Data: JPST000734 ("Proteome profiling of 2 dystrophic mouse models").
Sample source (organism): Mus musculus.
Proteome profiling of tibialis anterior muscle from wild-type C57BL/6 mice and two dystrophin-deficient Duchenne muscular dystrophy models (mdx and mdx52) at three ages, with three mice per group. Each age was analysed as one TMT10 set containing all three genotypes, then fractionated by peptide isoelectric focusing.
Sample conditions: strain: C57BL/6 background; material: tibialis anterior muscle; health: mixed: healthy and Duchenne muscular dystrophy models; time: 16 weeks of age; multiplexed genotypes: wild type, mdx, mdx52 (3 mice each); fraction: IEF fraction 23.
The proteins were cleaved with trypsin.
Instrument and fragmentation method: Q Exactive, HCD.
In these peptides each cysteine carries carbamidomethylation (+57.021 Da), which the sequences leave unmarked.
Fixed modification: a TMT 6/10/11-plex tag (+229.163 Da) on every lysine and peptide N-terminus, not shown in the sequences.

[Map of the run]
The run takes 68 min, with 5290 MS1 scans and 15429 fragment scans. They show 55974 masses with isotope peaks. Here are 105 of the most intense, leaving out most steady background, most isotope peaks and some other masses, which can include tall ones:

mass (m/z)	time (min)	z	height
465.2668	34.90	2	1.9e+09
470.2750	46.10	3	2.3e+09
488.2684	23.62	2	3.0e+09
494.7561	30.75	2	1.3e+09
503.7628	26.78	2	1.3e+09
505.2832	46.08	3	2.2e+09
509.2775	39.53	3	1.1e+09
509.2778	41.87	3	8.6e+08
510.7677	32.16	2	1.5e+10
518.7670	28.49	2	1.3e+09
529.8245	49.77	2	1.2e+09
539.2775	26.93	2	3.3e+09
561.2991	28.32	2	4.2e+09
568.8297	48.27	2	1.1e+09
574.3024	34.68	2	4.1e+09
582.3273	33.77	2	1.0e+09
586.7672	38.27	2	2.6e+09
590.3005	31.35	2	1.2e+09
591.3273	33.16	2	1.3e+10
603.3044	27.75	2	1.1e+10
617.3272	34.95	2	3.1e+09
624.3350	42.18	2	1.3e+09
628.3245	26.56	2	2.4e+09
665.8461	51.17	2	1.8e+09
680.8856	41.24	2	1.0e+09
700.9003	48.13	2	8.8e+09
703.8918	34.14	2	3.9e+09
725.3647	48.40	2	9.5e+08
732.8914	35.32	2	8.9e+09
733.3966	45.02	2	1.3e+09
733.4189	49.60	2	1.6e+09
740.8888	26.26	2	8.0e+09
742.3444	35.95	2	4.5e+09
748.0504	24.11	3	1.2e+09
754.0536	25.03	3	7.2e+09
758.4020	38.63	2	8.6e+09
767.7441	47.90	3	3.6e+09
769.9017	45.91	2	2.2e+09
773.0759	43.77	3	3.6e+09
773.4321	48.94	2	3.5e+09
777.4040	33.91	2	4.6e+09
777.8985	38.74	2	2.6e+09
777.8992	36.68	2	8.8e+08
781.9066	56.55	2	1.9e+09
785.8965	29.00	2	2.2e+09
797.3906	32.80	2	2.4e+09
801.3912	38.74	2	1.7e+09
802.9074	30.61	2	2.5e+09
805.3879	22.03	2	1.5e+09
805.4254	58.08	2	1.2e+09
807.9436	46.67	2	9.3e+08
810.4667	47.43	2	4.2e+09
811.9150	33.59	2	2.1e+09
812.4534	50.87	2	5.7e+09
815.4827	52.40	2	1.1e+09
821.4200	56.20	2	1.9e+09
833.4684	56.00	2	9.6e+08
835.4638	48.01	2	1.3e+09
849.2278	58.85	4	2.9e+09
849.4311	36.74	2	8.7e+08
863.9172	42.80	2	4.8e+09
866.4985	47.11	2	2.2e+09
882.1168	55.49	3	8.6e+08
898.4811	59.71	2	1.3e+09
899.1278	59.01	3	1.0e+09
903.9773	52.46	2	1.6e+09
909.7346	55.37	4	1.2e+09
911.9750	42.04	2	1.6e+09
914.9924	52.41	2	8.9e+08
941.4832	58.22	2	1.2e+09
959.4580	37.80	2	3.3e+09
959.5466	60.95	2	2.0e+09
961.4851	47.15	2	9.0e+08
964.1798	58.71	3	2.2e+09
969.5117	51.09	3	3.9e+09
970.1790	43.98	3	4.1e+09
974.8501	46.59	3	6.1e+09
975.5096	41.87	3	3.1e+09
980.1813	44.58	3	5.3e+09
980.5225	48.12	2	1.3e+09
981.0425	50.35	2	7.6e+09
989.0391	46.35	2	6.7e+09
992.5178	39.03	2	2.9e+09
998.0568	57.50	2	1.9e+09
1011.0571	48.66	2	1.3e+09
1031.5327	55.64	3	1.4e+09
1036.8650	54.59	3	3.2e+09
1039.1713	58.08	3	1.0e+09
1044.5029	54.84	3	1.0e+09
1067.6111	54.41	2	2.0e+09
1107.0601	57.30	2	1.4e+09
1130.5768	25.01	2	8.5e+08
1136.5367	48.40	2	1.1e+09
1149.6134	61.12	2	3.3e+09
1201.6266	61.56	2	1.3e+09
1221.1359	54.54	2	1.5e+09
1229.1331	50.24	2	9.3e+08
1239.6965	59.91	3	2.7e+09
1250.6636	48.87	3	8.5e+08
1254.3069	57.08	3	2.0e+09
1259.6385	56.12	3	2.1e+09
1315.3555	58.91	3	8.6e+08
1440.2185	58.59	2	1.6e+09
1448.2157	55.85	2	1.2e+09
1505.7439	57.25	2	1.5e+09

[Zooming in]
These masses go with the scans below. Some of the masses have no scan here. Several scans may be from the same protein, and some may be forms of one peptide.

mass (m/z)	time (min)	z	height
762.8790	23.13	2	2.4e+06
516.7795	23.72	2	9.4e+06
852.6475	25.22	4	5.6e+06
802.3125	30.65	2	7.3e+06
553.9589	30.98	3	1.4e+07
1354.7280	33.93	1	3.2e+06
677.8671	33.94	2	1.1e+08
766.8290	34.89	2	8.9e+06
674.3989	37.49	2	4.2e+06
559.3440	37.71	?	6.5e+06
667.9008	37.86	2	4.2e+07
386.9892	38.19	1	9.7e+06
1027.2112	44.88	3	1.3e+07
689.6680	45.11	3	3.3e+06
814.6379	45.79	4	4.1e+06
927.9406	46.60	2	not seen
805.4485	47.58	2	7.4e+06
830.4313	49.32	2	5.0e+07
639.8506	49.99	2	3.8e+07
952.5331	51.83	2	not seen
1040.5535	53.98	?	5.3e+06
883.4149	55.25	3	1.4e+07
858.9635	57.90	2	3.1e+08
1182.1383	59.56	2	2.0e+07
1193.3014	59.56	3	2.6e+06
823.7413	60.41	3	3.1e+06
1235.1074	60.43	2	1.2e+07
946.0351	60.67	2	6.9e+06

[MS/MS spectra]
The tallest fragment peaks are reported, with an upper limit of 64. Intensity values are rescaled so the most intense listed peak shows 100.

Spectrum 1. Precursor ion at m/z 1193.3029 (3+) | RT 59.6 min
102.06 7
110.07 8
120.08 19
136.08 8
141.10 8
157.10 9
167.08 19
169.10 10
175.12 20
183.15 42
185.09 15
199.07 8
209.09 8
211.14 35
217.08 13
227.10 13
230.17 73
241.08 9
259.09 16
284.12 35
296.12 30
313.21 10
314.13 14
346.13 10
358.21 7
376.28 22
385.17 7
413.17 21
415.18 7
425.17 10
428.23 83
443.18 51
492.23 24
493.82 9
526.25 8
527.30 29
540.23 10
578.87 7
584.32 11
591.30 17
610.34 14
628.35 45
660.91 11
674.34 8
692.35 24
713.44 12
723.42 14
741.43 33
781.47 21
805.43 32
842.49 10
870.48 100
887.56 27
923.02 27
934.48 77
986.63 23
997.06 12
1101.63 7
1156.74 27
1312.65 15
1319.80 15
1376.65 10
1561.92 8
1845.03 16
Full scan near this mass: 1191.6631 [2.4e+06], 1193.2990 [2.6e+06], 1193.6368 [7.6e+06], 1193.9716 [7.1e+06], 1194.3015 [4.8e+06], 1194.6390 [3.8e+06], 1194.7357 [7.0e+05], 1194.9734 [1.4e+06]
Sequence: M[Oxidation]DVTIEPSEEPLFPADELYGIVGANLKR - probable
Source protein: Methylcrotonoyl-CoA carboxylase beta chain, mitochondrial (Mccc2, Q3ULD5)
Ions assigned: y1 +R (175.12); y6 (887.56); y7 +V (986.63); y7++ (493.82); y9 +GI (1156.74); y9++ (578.87); y10 +Y (1319.80); y12 +EL (1561.92); y12++ (781.47); y15 +PAD (1845.03); y15++ (923.02); y18++ +PLF (1101.63); b2 +M[Oxidation]D (492.23); b3 +V (591.30); b4 +T (692.35); b5 +I (805.43); b6 +E (934.48); b10 (1376.65); b2-CH4SO (428.23); b3-CH4SO (527.30); b4-CH4SO (628.35); b4-H2O (674.34); b5-CH4SO (741.43); b6-CH4SO (870.48); b10-CH4SO (1312.65); int(PAD) (284.12); int(EPS-H2O) (296.12); int(EPS) (314.13); int(SEE) (346.13); int(PLF) (358.21); int(PADE) (413.17); int(EPSE) (443.18); int(PADEL) (526.25); int(PSEEP) (540.23); immonium E (102.06); immonium F (120.08); immonium Y (136.08); whole tag (230.17)

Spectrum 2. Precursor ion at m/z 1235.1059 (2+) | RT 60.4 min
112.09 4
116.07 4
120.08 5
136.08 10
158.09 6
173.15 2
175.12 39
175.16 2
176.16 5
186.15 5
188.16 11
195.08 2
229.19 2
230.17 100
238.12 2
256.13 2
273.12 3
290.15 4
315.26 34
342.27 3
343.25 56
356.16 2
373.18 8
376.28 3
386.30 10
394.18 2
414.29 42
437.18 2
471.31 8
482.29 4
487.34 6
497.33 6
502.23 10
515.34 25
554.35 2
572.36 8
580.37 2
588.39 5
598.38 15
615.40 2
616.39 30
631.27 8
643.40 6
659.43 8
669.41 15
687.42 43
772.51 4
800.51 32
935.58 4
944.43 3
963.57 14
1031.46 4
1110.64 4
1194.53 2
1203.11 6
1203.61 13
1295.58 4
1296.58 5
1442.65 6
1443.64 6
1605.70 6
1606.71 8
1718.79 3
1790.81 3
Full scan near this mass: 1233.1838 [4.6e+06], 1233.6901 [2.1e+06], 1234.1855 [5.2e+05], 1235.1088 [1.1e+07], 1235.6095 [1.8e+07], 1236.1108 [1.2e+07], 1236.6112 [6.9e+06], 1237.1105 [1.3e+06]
Sequence: LATTALYFTYSALEEEM[Oxidation]DR - confident
Source protein: Heme oxygenase 2 (Hmox2, O70252)
Ions assigned: y1 +R (175.12); y2 +D (290.15); y3 +M[Oxidation] (437.18); b1 +L (343.25); b2 +A (414.29); b3 +T (515.34); b4 +T (616.39); b5 +A (687.42); b6 +L (800.51); b7 +Y (963.57); b8 +F (1110.64); y1-NH3 (158.09); y2-NH3 (273.12); y3-CH4SO (373.18); y4-CH4SO (502.23); y5-CH4SO (631.27); y8-CH4SO (944.43); y9-CH4SO (1031.46); y10-CH4SO (1194.53); y11-CH4SO (1295.58); y12-CH4SO (1442.65); y13-CH4SO (1605.70); y14-CH4SO (1718.79); b3-H2O (497.33); b4-H2O (598.38); b5-H2O (669.41); a1 (315.26); a2 (386.30); a3 (487.34); a4 (588.39); a5 (659.43); a6 (772.51); a7 (935.58); precursor-CH4SO++ (1203.11); immonium R-NH3 (112.09); immonium F (120.08); immonium Y (136.08); whole tag (230.17); precursor-CH4SO++ isotope (1203.61); y11-CH4SO isotope (1296.58); y12-CH4SO isotope (1443.64); y13-CH4SO isotope (1606.71)

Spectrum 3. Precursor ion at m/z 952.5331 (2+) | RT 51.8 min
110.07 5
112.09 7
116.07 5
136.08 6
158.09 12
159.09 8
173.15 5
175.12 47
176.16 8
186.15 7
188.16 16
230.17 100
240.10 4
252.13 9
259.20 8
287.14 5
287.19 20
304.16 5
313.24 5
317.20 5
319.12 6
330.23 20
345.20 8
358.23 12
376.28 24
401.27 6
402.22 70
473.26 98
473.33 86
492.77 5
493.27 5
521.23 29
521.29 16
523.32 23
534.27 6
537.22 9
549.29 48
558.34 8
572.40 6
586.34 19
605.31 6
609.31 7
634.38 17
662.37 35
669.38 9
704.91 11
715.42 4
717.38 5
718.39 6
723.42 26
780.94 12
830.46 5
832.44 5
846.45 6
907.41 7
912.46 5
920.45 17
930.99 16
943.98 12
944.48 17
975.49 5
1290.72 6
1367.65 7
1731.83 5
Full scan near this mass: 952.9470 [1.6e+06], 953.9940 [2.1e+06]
Sequence: GDFLPATAAEEVPK at M+1 - confident
Source protein: Transforming, acidic coiled-coil containing protein 2 (Tacc2, E9Q8T1)
Ions assigned: y1 +K (376.28); y2 +P (473.33); y3 +V (572.40); b1 +G (287.19); b2 +D (402.22); b3 +F (549.29); b4 +L (662.37); b6 +PA (830.46); y11-NH3++ (669.38); a1 (259.20); a3 (521.29); a4 (634.38); whole tag (230.17)

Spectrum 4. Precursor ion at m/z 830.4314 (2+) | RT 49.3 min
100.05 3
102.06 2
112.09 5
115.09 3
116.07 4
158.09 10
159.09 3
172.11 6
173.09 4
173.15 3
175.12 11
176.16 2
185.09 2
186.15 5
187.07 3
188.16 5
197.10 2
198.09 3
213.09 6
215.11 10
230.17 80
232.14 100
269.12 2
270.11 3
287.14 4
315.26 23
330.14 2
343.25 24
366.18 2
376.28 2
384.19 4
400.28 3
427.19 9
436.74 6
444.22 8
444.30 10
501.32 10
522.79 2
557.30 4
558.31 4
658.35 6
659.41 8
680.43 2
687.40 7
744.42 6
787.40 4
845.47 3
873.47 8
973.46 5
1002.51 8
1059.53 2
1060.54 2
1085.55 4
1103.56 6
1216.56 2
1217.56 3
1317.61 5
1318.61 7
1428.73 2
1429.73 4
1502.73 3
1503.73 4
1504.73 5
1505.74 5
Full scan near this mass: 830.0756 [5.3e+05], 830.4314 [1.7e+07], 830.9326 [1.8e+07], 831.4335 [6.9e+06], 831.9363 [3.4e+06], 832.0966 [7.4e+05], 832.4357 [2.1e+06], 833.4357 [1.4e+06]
Sequence: ITGWGEETLPDGR - confident
Source protein: Tubulointerstitial nephritis antigen-like (Tinagl1, Q99JR5)
Ions assigned: y1 +R (175.12); y2 +G (232.14); y4 +PD (444.22); y5 +L (557.30); y6 +T (658.35); y7 +E (787.40); y9 +GE (973.46); y11 +GW (1216.56); y12 +T (1317.61); b1 +I (343.25); b2 +T (444.30); b3 +G (501.32); b4 +W (687.40); b5 +G (744.42); b6 +E (873.47); b7 +E (1002.51); b8 +T (1103.56); b11 +LPD (1428.73); y1-NH3 (158.09); y2-NH3 (215.11); y3-NH3 (330.14); y4-NH3 (427.19); b8-H2O (1085.55); a1 (315.26); a4 (659.41); a6 (845.47); int(PD-CO) (185.09); int(GE) (187.07); int(PD) (213.09); int(PDG) (270.11); immonium E (102.06); immonium R-NH3 (112.09); immonium W (159.09); whole tag (230.17); y11 isotope (1217.56); y12 isotope (1318.61); b11 isotope (1429.73)

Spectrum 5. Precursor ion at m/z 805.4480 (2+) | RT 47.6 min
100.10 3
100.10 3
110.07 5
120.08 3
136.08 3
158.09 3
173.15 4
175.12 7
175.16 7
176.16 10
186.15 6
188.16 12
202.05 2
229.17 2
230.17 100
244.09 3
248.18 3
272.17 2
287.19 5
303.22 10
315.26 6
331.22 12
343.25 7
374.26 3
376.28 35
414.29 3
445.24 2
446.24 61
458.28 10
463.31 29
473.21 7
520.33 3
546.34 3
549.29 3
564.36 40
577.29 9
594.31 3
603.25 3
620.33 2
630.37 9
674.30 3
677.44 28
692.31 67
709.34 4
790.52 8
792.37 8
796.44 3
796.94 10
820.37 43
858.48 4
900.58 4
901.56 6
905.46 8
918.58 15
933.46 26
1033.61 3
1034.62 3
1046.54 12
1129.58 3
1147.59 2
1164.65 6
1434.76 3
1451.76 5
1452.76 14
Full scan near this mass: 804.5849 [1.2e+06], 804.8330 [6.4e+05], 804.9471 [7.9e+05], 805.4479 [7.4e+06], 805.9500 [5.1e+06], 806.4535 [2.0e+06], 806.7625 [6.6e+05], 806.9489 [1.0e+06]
Sequence: TDMDQIITSK - confident
Source protein: Protein Niban 2 (Niban2, Q8R1F1)
Ions assigned: y1 +K (376.28); y2 +S (463.31); y3 +T (564.36); y4 +I (677.44); y5 +I (790.52); y6 +Q (918.58); y7 +D (1033.61); y8 +M (1164.65); b1 +T (331.22); b2 +D (446.24); b3 +M (577.29); b4 +D (692.31); b5 +Q (820.37); b6 +I (933.46); b7 +I (1046.54); b8 +T (1147.59); y3-H2O (546.34); y6-H2O (900.58); y6-NH3 (901.56); b4-H2O (674.30); b8-H2O (1129.58); a1 (303.22); a3 (549.29); a5 (792.37); a6 (905.46); precursor-H2O++ (796.44); precursor-NH3++ (796.94); int(DQ) (244.09); whole tag (230.17); y7 isotope (1034.62)

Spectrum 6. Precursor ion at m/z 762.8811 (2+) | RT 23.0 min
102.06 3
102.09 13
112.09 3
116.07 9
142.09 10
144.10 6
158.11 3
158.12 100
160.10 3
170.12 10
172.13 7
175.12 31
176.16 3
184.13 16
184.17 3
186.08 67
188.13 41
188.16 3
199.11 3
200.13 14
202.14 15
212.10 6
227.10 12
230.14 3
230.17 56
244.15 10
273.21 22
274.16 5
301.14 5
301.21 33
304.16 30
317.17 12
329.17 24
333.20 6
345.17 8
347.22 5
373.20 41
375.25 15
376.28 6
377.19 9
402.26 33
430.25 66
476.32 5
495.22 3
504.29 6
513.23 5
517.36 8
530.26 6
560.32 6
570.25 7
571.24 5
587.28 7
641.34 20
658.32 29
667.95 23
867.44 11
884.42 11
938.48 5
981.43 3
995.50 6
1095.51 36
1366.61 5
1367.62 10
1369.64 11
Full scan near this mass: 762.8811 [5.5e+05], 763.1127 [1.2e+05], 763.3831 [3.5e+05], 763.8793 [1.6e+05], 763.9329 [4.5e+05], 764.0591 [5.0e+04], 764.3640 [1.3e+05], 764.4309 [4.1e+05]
Sequence: AEPNPEAGPEER - confident
Source protein: Diacylglycerol kinase zeta (Dgkz, Q80UP3)
Ions assigned: y1 +R (175.12); y2 +E (304.16); y4 +PE (530.26); y5 +G (587.28); y6 +A (658.32); y8 +PE (884.42); y10 +PN (1095.51); b1 +A (301.21); b2 +E (430.25); b4 +PN (641.34); b6 +PE (867.44); b7 +A (938.48); b8 +G (995.50); y4-NH3 (513.23); y5-NH3 (570.25); y9-NH3 (981.43); a1 (273.21); a2 (402.26); immonium E (102.06); immonium R-NH3 (112.09); whole tag (230.17)

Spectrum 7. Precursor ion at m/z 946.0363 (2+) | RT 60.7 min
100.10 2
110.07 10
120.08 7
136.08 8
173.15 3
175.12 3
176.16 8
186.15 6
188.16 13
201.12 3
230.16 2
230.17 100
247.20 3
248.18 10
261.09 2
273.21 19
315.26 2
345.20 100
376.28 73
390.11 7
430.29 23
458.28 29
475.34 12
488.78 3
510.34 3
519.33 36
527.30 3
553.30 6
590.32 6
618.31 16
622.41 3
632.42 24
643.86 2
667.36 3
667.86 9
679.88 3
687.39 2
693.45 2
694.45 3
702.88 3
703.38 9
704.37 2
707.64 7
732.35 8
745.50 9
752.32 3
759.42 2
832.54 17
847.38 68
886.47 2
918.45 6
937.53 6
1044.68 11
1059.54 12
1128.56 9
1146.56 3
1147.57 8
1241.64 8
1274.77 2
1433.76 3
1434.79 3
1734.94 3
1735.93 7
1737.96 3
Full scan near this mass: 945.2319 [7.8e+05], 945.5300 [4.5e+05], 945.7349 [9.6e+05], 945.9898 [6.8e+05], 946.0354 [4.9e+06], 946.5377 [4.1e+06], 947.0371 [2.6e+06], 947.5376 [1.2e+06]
Sequence: DICNDVLSLLE[Methyl]K - probable
Source protein: 14-3-3 protein zeta/delta (Ywhaz, P63101)
Ions assigned: y1 +K (376.28); y2 +E[Methyl] (519.33); y3 +L (632.42); y4 +L (745.50); y5 +S (832.54); y7 +VL (1044.68); b1 +D (345.20); b2 +I (458.28); b3 +C (618.31); b4 +N (732.35); b5 +D (847.38); b7 +VL (1059.54); b8 +S (1146.56); b8-H2O (1128.56); b9-H2O (1241.64); a2 (430.29); a3 (590.32); precursor-NH3++ (937.53); int(LS) (201.12); int(CND) (390.11); whole tag (230.17)

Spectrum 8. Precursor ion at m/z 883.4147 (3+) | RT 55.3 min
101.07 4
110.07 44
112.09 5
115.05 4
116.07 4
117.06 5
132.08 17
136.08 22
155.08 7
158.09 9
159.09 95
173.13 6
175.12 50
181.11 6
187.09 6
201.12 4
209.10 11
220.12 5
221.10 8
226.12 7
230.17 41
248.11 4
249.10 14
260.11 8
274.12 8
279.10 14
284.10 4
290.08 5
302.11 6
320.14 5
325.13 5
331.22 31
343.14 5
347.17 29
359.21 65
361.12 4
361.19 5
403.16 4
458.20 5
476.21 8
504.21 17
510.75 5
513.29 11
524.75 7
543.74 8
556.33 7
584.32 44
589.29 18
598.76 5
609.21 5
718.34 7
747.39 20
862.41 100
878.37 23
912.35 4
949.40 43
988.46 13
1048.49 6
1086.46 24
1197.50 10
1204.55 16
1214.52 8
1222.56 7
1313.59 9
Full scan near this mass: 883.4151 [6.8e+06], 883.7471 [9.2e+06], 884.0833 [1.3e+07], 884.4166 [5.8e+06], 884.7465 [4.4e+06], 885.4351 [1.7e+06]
Sequence: EPGAYDWSSIVQHACELEGDR - confident
Source protein: Indolethylamine N-methyltransferase (Inmt, P40936)
Ions assigned: y1 +R (175.12); y3 +GD (347.17); y4 +E (476.21); y5 +L (589.29); y6 +E (718.34); y7 +C (878.37); y8 +A (949.40); y9 +H (1086.46); y9++ (543.74); y10 +Q (1214.52); y11 +V (1313.59); b1 +E (359.21); b3 +PG (513.29); b4 +A (584.32); b5 +Y (747.39); b6 +D (862.41); b7 +W (1048.49); b9 +SS (1222.56); y1-NH3 (158.09); y4-H2O (458.20); y10-NH3 (1197.50); y10-H2O++ (598.76); b9-H2O (1204.55); a1 (331.22); a4 (556.33); int(PG) (155.08); int(SI-CO) (173.13); int(HA-CO) (181.11); int(SI) (201.12); int(HA) (209.10); int(PGA) (226.12); int(WS) (274.12); int(YD) (279.10); int(CE) (290.08); int(DW) (302.11); int(ACE) (361.12); int(CEL) (403.16); int(PGAYD) (504.21); immonium Q (101.07); immonium H (110.07); immonium R-NH3 (112.09); immonium Y (136.08); immonium W (159.09); whole tag (230.17)

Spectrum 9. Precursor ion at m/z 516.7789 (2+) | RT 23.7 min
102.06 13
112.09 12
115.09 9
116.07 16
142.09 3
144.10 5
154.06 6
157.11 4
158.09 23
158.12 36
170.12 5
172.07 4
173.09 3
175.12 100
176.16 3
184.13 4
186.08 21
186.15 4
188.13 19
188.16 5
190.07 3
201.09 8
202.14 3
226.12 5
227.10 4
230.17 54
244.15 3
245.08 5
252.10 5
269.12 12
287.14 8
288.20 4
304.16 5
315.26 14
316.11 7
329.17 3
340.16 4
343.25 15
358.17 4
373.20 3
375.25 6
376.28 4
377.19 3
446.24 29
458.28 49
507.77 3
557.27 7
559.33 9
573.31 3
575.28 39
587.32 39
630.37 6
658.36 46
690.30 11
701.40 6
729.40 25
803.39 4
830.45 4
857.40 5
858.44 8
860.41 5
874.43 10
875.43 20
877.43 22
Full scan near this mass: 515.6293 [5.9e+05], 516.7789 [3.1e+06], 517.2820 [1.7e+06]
Sequence: IDEAAER - possible; else LDEAAER - possible
Source protein: CEP295 N-terminal-like protein (Cep295nl, Q497N6) (or a close relative)
Ions assigned (top candidate): y1 +R (175.12); y2 +E (304.16); y4 +AA (446.24); y5 +E (575.28); y6 +D (690.30); b1 +I (343.25); b2 +D (458.28); b3 +E (587.32); b4 +A (658.36); b5 +A (729.40); b6 +E (858.44); y1-H2O (157.11); y1-NH3 (158.09); y2-NH3 (287.14); y3-NH3 (358.17); y5-H2O (557.27); a1 (315.26); a3 (559.33); a4 (630.37); a5 (701.40); a6 (830.45); precursor-H2O++ (507.77); int(EA-CO) (173.09); int(EA) (201.09); int(DE) (245.08); int(DEA) (316.11); immonium E (102.06); immonium R-NH3 (112.09); whole tag (230.17)

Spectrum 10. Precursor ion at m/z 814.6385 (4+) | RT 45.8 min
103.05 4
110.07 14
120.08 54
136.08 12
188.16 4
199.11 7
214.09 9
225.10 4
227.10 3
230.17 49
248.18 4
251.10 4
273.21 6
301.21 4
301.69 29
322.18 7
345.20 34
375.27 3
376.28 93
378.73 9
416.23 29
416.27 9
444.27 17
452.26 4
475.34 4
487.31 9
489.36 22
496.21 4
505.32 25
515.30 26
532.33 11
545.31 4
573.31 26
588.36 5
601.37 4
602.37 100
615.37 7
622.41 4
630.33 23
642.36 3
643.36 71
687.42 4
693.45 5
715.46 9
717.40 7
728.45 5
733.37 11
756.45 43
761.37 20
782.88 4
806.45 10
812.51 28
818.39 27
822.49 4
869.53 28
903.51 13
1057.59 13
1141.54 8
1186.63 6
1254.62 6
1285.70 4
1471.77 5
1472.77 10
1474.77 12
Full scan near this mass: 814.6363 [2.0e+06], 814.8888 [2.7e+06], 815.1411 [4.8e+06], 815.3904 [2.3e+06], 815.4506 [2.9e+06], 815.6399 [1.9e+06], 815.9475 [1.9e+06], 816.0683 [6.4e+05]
Sequence: ADVQLFM[Oxidation]ADDAYSHHSGVDYADPEK - probable
Source protein: Caveolin-2 (Cav2, Q9WVC3)
Ions assigned: y1 +K (376.28); y2 +E (505.32); y3 +P (602.37); y3++ (301.69); y4 +D (717.40); b1 +A (301.21); b2 +D (416.23); b3 +V (515.30); b4 +Q (643.36); b5 +L (756.45); b6 +F (903.51); a1 (273.21); a3 (487.31); a4 (615.37); a5 (728.45); int(PE-CO) (199.11); int(SH) (225.10); int(PE) (227.10); int(YS) (251.10); immonium H (110.07); immonium F (120.08); immonium Y (136.08); whole tag (230.17)
Further peaks fit a co-eluting peptide: DVEGMGPPEIK, 2+, precursor 815.45. Ions: b2 (444.27); y2 (489.36); b3 (573.31); b4 (630.33); y4 (715.46); b5 (761.37); y5 (812.51); b6 (818.39); y6 (869.53); y8 (1057.59); b9 (1141.54); y9 (1186.63); b10 (1254.62); y10 (1285.70)

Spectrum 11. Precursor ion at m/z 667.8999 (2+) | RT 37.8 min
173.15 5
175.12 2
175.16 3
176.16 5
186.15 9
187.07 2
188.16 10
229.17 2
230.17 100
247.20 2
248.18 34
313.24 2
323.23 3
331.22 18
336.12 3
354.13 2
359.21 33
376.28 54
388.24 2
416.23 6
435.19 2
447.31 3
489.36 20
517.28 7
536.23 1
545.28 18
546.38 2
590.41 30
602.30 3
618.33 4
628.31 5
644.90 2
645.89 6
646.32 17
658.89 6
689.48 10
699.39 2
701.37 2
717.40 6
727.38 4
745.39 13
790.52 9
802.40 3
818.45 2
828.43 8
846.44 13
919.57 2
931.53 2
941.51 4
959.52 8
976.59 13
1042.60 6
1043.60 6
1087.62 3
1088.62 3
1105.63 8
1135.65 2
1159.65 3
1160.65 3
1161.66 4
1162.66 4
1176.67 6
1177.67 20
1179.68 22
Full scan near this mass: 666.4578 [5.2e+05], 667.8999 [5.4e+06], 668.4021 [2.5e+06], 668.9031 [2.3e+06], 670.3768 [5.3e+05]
Sequence: EGETVTLK - confident
Source protein: Myomesin 2 (Myom2, Q14BI5)
Ions assigned: y1 +K (376.28); y2 +L (489.36); y3 +T (590.41); y4 +V (689.48); y5 +T (790.52); y6 +E (919.57); y7 +G (976.59); b1 +E (359.21); b2 +G (416.23); b3 +E (545.28); b4 +T (646.32); b5 +V (745.39); b6 +T (846.44); b7 +L (959.52); b4-H2O (628.31); b5-H2O (727.38); b6-H2O (828.43); b7-H2O (941.51); a1 (331.22); a2 (388.24); a3 (517.28); a4 (618.33); a5 (717.40); a6 (818.45); a7 (931.53); precursor-H2O++ (658.89); int(GE) (187.07); whole tag (230.17)

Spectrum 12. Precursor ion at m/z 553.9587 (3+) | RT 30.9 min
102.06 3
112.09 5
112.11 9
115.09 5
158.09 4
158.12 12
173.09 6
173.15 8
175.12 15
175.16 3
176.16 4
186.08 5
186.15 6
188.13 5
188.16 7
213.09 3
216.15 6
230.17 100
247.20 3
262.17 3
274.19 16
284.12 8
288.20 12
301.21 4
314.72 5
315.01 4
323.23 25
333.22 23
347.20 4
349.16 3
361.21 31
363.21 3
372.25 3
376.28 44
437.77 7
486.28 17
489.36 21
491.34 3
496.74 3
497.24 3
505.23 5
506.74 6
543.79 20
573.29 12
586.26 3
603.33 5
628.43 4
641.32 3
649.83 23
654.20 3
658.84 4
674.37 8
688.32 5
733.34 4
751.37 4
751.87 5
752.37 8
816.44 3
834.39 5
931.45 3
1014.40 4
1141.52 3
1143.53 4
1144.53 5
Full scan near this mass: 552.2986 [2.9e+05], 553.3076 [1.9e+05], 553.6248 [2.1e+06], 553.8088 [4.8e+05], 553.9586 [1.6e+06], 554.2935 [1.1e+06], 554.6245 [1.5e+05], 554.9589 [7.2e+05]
Sequence: none found

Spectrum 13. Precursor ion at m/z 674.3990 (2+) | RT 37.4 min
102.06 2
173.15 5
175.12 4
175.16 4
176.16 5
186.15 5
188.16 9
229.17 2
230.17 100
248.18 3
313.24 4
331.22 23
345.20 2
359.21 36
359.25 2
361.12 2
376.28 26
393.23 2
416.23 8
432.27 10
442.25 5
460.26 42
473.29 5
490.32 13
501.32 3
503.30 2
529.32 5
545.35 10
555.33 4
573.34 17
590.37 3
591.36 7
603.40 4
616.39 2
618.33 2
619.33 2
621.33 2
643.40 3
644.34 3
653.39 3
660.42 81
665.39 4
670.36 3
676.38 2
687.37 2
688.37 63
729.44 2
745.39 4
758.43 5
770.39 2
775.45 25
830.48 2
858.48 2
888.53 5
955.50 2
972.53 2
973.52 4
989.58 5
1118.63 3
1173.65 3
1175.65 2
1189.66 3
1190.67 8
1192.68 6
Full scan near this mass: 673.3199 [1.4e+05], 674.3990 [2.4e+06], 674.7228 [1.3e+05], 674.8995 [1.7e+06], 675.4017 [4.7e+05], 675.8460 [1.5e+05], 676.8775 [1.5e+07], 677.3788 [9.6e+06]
Sequence: ETIN[Deamidated]GLNK - confident
Source protein: Peptide-N(4)-(N-acetyl-beta-glucosaminyl)asparagine amidase (Ngly1, Q9JI78)
Ions assigned: y1 +K (376.28); y2 +N (490.32); y3 +L (603.40); y4 +G (660.42); y5 +N[Deamidated] (775.45); y6 +I (888.53); y7 +T (989.58); b1 +E (359.21); b2 +T (460.26); b3 +I (573.34); b4 +N[Deamidated] (688.37); b5 +G (745.39); b6 +L (858.48); y1-NH3 (359.25); y2-NH3 (473.29); y4-NH3 (643.40); y5-NH3 (758.43); b2-H2O (442.25); b3-H2O (555.33); b4-H2O (670.36); b7-NH3 (955.50); a1 (331.22); a2 (432.27); a3 (545.35); a6 (830.48); precursor-H2O++ (665.39); immonium E (102.06); whole tag (230.17)

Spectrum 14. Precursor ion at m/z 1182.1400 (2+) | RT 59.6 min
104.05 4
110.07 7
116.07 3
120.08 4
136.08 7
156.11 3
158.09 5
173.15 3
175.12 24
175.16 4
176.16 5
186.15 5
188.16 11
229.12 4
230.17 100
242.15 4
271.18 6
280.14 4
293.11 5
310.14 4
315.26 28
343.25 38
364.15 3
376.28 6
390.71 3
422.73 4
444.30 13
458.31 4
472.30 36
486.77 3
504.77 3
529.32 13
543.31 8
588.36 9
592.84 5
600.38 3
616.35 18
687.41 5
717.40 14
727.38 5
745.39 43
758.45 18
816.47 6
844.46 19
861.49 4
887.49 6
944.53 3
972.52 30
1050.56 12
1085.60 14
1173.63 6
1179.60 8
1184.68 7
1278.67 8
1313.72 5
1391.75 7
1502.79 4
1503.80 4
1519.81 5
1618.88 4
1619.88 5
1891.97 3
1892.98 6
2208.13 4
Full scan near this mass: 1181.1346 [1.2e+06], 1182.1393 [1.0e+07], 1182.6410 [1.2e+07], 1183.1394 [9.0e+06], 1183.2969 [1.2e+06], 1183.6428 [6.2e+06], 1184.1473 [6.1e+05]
Sequence: LEGSEVQLVEYEASAAGLIR - confident
Source protein: Dipeptidyl peptidase 3 (Dpp3, Q99KK7)
Ions assigned: y1 +R (175.12); y4 +GLI (458.31); y6 +AA (600.38); y7 +S (687.41); y8 +A (758.45); y9 +E (887.49); y10 +Y (1050.56); y11 +E (1179.60); y12 +V (1278.67); y13 +L (1391.75); y14 +Q (1519.81); y15 +V (1618.88); y18 +GSE (1891.97); b1 +L (343.25); b2 +E (472.30); b3 +G (529.32); b4 +S (616.35); b5 +E (745.39); b6 +V (844.46); b7 +Q (972.52); b8 +L (1085.60); b9 +V (1184.68); b10 +E (1313.72); y1-NH3 (158.09); y2-NH3 (271.18); y14-NH3 (1502.79); b5-H2O (727.38); a1 (315.26); a2 (444.30); a4 (588.36); a5 (717.40); a6 (816.47); a7 (944.53); precursor-NH3++ (1173.63); int(EV) (229.12); int(QL) (242.15); int(EY) (293.11); int(YEA) (364.15); immonium Y (136.08); whole tag (230.17); y14-NH3 isotope (1503.80); y15 isotope (1619.88); y18 isotope (1892.98)

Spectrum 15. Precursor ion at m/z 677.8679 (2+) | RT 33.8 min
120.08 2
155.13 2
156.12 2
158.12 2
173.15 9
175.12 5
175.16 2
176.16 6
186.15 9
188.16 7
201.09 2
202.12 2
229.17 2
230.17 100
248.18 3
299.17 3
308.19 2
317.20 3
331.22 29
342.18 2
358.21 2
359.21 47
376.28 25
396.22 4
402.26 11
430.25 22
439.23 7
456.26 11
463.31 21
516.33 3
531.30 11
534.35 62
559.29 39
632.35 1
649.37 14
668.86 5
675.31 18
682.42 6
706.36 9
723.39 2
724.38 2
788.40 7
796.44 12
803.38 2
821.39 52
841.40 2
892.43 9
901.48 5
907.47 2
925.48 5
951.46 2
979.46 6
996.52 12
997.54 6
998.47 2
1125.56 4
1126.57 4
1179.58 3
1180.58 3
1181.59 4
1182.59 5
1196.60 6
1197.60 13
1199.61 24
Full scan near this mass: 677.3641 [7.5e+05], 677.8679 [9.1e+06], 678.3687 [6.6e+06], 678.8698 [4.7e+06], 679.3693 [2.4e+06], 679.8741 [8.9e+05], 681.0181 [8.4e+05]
Sequence: EAEFDASK - confident
Source protein: Myosin light chain 3 (Myl3, P09542)
Ions assigned: y1 +K (376.28); y2 +S (463.31); y3 +A (534.35); y4 +D (649.37); y5 +F (796.44); y6 +E (925.48); y7 +A (996.52); b1 +E (359.21); b2 +A (430.25); b3 +E (559.29); b4 +F (706.36); b5 +D (821.39); b6 +A (892.43); b7 +S (979.46); y3-H2O (516.33); y4-NH3 (632.35); y6-H2O (907.47); b5-H2O (803.38); a1 (331.22); a2 (402.26); a3 (531.30); a7 (951.46); precursor-H2O++ (668.86); int(AE) (201.09); immonium F (120.08); whole tag (230.17)

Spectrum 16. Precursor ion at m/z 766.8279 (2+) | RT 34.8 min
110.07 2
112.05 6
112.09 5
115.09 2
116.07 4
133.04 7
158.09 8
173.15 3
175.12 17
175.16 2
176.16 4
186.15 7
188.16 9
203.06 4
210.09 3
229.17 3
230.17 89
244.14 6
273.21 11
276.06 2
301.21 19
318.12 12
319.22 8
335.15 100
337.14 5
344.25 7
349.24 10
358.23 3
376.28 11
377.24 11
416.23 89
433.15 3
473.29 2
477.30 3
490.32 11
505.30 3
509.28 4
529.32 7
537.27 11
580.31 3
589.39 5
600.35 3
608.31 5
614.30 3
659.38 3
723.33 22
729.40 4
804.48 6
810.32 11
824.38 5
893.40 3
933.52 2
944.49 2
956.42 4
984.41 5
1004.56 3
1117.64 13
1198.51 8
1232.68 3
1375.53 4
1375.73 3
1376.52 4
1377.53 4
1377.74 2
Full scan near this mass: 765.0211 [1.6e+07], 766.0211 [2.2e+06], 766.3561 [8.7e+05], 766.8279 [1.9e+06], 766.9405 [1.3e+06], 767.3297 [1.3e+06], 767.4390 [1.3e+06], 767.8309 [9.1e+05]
Sequence: FCAN[Deamidated]TCVDCR - confident
Source protein: Four and a half LIM domains protein 1 (Fhl1, P97447)
Ions assigned: y1 +R (175.12); y2 +C (335.15); y6 (810.32); b1 +F (377.24); b2 +C (537.27); b3 +A (608.31); b4 +N[Deamidated] (723.33); b5 +T (824.38); b6 +C (984.41); b8 +VD (1198.51); y1-NH3 (158.09); y2-NH3 (318.12); y3-NH3 (433.15); a1 (349.24); a2 (509.28); a3 (580.31); a6 (956.42); immonium R-NH3 (112.09); immonium C(cam) (133.04); whole tag (230.17)

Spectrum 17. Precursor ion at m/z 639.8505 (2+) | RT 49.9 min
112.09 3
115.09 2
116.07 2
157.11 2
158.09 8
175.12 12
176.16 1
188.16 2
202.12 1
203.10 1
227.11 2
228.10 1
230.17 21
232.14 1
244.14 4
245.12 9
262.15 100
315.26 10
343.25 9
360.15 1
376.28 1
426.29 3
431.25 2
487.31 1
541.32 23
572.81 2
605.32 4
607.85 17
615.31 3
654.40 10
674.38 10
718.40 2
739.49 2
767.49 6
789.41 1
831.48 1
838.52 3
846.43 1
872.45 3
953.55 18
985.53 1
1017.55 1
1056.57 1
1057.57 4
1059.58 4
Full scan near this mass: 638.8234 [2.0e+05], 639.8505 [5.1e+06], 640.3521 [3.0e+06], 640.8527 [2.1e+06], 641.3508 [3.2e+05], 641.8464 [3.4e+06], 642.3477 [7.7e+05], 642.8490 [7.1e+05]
Sequence: LM[Oxidation]DLLADSR - confident
Source protein: General vesicular transport factor p115 (Uso1, Q9Z1Z0)
Ions assigned: y1 +R (175.12); y2 +S (262.15); y6 (674.38); y7 +D (789.41); b1 +L (343.25); b3 +M[Oxidation]D (605.32); b4 +L (718.40); b5 +L (831.48); b7 +AD (1017.55); y1-H2O (157.11); y1-NH3 (158.09); y2-H2O (244.14); y2-NH3 (245.12); y3-NH3 (360.15); y8-CH4SO (872.45); b2-CH4SO (426.29); b3-CH4SO (541.32); b4-CH4SO (654.40); b5-CH4SO (767.49); b6-CH4SO (838.52); b7-CH4SO (953.55); a1 (315.26); precursor-CH4SO++ (607.85); immonium R-NH3 (112.09); whole tag (230.17)

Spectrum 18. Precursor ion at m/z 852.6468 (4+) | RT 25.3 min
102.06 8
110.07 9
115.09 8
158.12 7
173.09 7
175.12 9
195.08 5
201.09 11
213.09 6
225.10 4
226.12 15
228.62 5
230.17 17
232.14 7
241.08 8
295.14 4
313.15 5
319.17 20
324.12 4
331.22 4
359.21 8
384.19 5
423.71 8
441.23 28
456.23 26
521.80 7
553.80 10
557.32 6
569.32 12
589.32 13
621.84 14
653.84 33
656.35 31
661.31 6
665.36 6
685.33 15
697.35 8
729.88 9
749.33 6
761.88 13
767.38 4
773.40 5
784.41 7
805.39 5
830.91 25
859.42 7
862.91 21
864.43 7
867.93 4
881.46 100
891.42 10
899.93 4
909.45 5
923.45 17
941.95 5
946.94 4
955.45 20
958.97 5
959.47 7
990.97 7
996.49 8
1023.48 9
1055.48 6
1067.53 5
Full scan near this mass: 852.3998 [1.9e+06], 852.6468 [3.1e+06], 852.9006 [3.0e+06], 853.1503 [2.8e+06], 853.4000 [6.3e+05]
Sequence: EM[Oxidation]QDKAESESDGQAEETADPQSLHSGR at M+1 - confident
Source protein: Eukaryotic translation initiation factor 4 gamma 3 (Eif4g3, Q80XI3)
Ions assigned: y1 +R (175.12); y2 +G (232.14); y3 +S (319.17); y4 +H (456.23); y4++ (228.62); y5 +L (569.32); y6 +S (656.35); y7 +Q (784.41); y8 +P (881.46); y8++ (441.23); y9 +D (996.49); y10 +A (1067.53); b1 +E (359.21); b4 +M[Oxidation]QD (749.33); b5++ +K (553.80); b6++ +A (589.32); b7++ +E (653.84); b8++ +S (697.35); b9++ +E (761.88); b10++ +S (805.39); b11++ +D (862.91); b12++ +G (891.42); b13++ +Q (955.45); b14++ +A (990.97); b15++ +E (1055.48); y7-NH3 (767.38); y7-NH3++ (384.19); y8-NH3 (864.43); b4-CH4SO (685.33); b13-NH3++ (946.94); a1 (331.22); int(TA) (173.09); int(AE) (201.09); int(DP) (213.09); int(HS) (225.10); int(PQ) (226.12); int(PQS-H2O) (295.14); int(PQS) (313.15); immonium E (102.06); immonium H (110.07); whole tag (230.17)

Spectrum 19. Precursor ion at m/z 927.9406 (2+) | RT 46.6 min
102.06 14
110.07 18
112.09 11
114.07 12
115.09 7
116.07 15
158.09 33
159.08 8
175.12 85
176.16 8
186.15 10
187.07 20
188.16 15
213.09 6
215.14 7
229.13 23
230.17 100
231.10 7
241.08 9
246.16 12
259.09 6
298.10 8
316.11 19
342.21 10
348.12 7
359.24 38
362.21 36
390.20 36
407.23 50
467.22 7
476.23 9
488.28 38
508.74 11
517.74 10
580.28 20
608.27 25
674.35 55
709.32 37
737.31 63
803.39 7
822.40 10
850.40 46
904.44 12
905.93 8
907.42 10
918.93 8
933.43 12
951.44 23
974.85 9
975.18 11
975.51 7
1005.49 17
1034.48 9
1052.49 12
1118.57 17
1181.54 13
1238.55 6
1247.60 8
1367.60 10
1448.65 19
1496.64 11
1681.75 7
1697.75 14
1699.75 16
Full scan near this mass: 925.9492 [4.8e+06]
Sequence: CW[Dioxidation]ELTTEGEEIAR - probable
Source protein: Phenylalanine--tRNA ligase alpha subunit (Farsa, Q8C0C7)
Ions assigned: y1 +R (175.12); y2 +A (246.16); y3 +I (359.24); y4 +E (488.28); y6 +GE (674.35); y7 +E (803.39); y8 +T (904.44); y9 +T (1005.49); y10 +L (1118.57); y11 +E (1247.60); b1 +C (390.20); b2 +W[Dioxidation] (608.27); b3 +E (737.31); b4 +L (850.40); b5 +T (951.44); b6 +T (1052.49); b7 +E (1181.54); b8 +G (1238.55); b9 +E (1367.60); b10 +E (1496.64); y1-NH3 (158.09); y2-NH3 (229.13); y3-NH3 (342.21); y12-NH3 (1448.65); b5-H2O (933.43); b6-H2O (1034.48); a1 (362.21); a2 (580.28); a3 (709.32); a4 (822.40); precursor-H2O++ (918.93); int(EG-CO) (159.08); int(EG) (187.07); int(TE-H2O) (213.09); int(LT) (215.14); int(TE) (231.10); int(EE-H2O) (241.08); int(EE) (259.09); int(EGE-H2O) (298.10); int(EGE) (316.11); int(W[Dioxidation]E) (348.12); immonium E (102.06); immonium R-NH3 (112.09); whole tag (230.17)

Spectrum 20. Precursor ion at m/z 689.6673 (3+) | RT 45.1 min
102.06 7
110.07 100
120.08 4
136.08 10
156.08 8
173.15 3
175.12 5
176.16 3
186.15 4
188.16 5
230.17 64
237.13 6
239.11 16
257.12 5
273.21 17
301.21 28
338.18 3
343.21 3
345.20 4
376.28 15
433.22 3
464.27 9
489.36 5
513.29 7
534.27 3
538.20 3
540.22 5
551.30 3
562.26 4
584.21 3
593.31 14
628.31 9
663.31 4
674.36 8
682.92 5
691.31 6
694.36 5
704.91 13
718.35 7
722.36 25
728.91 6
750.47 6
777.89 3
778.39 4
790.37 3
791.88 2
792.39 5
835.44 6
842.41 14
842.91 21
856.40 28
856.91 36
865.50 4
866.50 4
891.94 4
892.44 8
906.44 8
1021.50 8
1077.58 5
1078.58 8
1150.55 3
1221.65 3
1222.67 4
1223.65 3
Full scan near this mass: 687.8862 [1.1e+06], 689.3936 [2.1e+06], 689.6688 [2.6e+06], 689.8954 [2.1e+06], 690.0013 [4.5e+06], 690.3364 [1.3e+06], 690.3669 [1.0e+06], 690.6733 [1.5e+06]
Sequence: AYEEIADEERFEVHT - confident
Source protein: Myomesin 2 (Myom2, Q14BI5)
Ions assigned: y2 +HT (257.12); b1 +A (301.21); b2 +Y (464.27); b3 +E (593.31); b4 +E (722.36); b5 +I (835.44); b7 +AD (1021.50); b8 +E (1150.55); b10++ +ER (718.35); b11++ +F (791.88); b12++ +E (856.40); y1-H2O (102.06); y2-H2O (239.11); y3-H2O (338.18); a1 (273.21); a4 (694.36); int(VH) (237.13); int(ERF) (433.22); int(EERF) (562.26); immonium H (110.07); immonium F (120.08); immonium Y (136.08); whole tag (230.17); b12++ isotope (856.91)

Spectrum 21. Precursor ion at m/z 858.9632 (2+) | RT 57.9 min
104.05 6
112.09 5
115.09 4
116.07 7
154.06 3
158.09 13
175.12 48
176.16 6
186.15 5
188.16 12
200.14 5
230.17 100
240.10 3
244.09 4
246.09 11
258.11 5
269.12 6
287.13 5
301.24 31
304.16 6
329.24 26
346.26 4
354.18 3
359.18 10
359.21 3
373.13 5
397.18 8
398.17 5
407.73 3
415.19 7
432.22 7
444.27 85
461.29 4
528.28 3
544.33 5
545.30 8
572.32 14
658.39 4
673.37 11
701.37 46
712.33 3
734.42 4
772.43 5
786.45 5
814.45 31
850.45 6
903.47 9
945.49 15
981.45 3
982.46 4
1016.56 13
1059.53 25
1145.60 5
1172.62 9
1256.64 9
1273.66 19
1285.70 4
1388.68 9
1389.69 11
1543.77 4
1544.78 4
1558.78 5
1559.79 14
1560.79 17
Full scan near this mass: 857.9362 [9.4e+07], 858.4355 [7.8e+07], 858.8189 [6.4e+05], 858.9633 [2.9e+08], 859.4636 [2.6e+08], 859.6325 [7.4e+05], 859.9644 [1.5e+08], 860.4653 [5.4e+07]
Sequence: VDQEIMNIIQER - confident
Source protein: NADH dehydrogenase [ubiquinone] 1 beta subcomplex subunit 10 (Ndufb10, Q9DCS9)
Ions assigned: y1 +R (175.12); y2 +E (304.16); y3 +Q (432.22); y4 +I (545.30); y5 +I (658.39); y6 +N (772.43); y7 +M (903.47); y8 +I (1016.56); y9 +E (1145.60); y10 +Q (1273.66); y11 +D (1388.68); b1 +V (329.24); b2 +D (444.27); b3 +Q (572.32); b4 +E (701.37); b5 +I (814.45); b6 +M (945.49); b7 +N (1059.53); b8 +I (1172.62); b9 +I (1285.70); y1-NH3 (158.09); y2-NH3 (287.13); y3-NH3 (415.19); y4-NH3 (528.28); y10-NH3 (1256.64); a1 (301.24); a3 (544.33); a4 (673.37); a5 (786.45); precursor-NH3++ (850.45); int(QE-H2O) (240.10); int(DQ) (244.09); int(MN) (246.09); int(QE) (258.11); int(IMN) (359.18); int(DQE) (373.13); immonium M (104.05); immonium R-NH3 (112.09); whole tag (230.17); y11 isotope (1389.69)

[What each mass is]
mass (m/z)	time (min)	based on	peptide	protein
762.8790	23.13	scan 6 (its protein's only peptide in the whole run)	AEPNPEAGPEER	Dgkz (rests on one peptide)
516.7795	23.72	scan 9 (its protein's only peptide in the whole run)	IDEAAER (I or L uncertain)	Cep295nl (or a close relative) (rests on one peptide)
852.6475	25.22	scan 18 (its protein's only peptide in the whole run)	EM[Oxidation]QDKAESESDGQAEETADPQSLHSGR at M+1	Eif4g3 (rests on one peptide)
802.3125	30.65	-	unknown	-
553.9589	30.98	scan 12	unknown	-
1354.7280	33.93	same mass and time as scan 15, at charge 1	EAEFDASK	Myl3
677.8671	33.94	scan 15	EAEFDASK	Myl3
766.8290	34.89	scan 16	FCAN[Deamidated]TCVDCR	Fhl1
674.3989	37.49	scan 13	ETIN[Deamidated]GLNK	Ngly1
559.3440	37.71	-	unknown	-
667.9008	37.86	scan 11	EGETVTLK	Myom2
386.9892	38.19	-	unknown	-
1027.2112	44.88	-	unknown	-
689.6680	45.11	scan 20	AYEEIADEERFEVHT	Myom2
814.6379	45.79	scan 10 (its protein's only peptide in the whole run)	ADVQLFM[Oxidation]ADDAYSHHSGVDYADPEK	Cav2 (rests on one peptide)
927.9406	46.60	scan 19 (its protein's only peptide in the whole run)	CW[Dioxidation]ELTTEGEEIAR	Farsa (rests on one peptide)
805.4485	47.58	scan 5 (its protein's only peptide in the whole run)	TDMDQIITSK	Niban2 (rests on one peptide)
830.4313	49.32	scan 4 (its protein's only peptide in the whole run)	ITGWGEETLPDGR	Tinagl1 (rests on one peptide)
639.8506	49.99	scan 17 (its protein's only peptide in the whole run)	LM[Oxidation]DLLADSR	Uso1 (rests on one peptide)
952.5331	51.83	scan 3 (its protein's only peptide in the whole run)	GDFLPATAAEEVPK at M+1	Tacc2 (rests on one peptide)
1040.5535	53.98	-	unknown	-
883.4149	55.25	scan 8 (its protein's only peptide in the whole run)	EPGAYDWSSIVQHACELEGDR	Inmt (rests on one peptide)
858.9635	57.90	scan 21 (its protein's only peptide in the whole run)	VDQEIMNIIQER	Ndufb10 (rests on one peptide)
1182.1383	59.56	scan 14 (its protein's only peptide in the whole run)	LEGSEVQLVEYEASAAGLIR	Dpp3 (rests on one peptide)
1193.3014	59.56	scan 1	M[Oxidation]DVTIEPSEEPLFPADELYGIVGANLKR	Mccc2
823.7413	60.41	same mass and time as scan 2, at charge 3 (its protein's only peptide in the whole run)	LATTALYFTYSALEEEM[Oxidation]DR	Hmox2 (rests on one peptide)
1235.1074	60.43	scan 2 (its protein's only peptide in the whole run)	LATTALYFTYSALEEEM[Oxidation]DR	Hmox2 (rests on one peptide)
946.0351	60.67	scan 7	DICNDVLSLLE[Methyl]K	Ywhaz

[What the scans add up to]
- Scans 11 and 20: 2 peptides of Myomesin 2 (Myom2, Q14BI5). These scans cover residues 291-298 and 946-960 of its 1463 residues.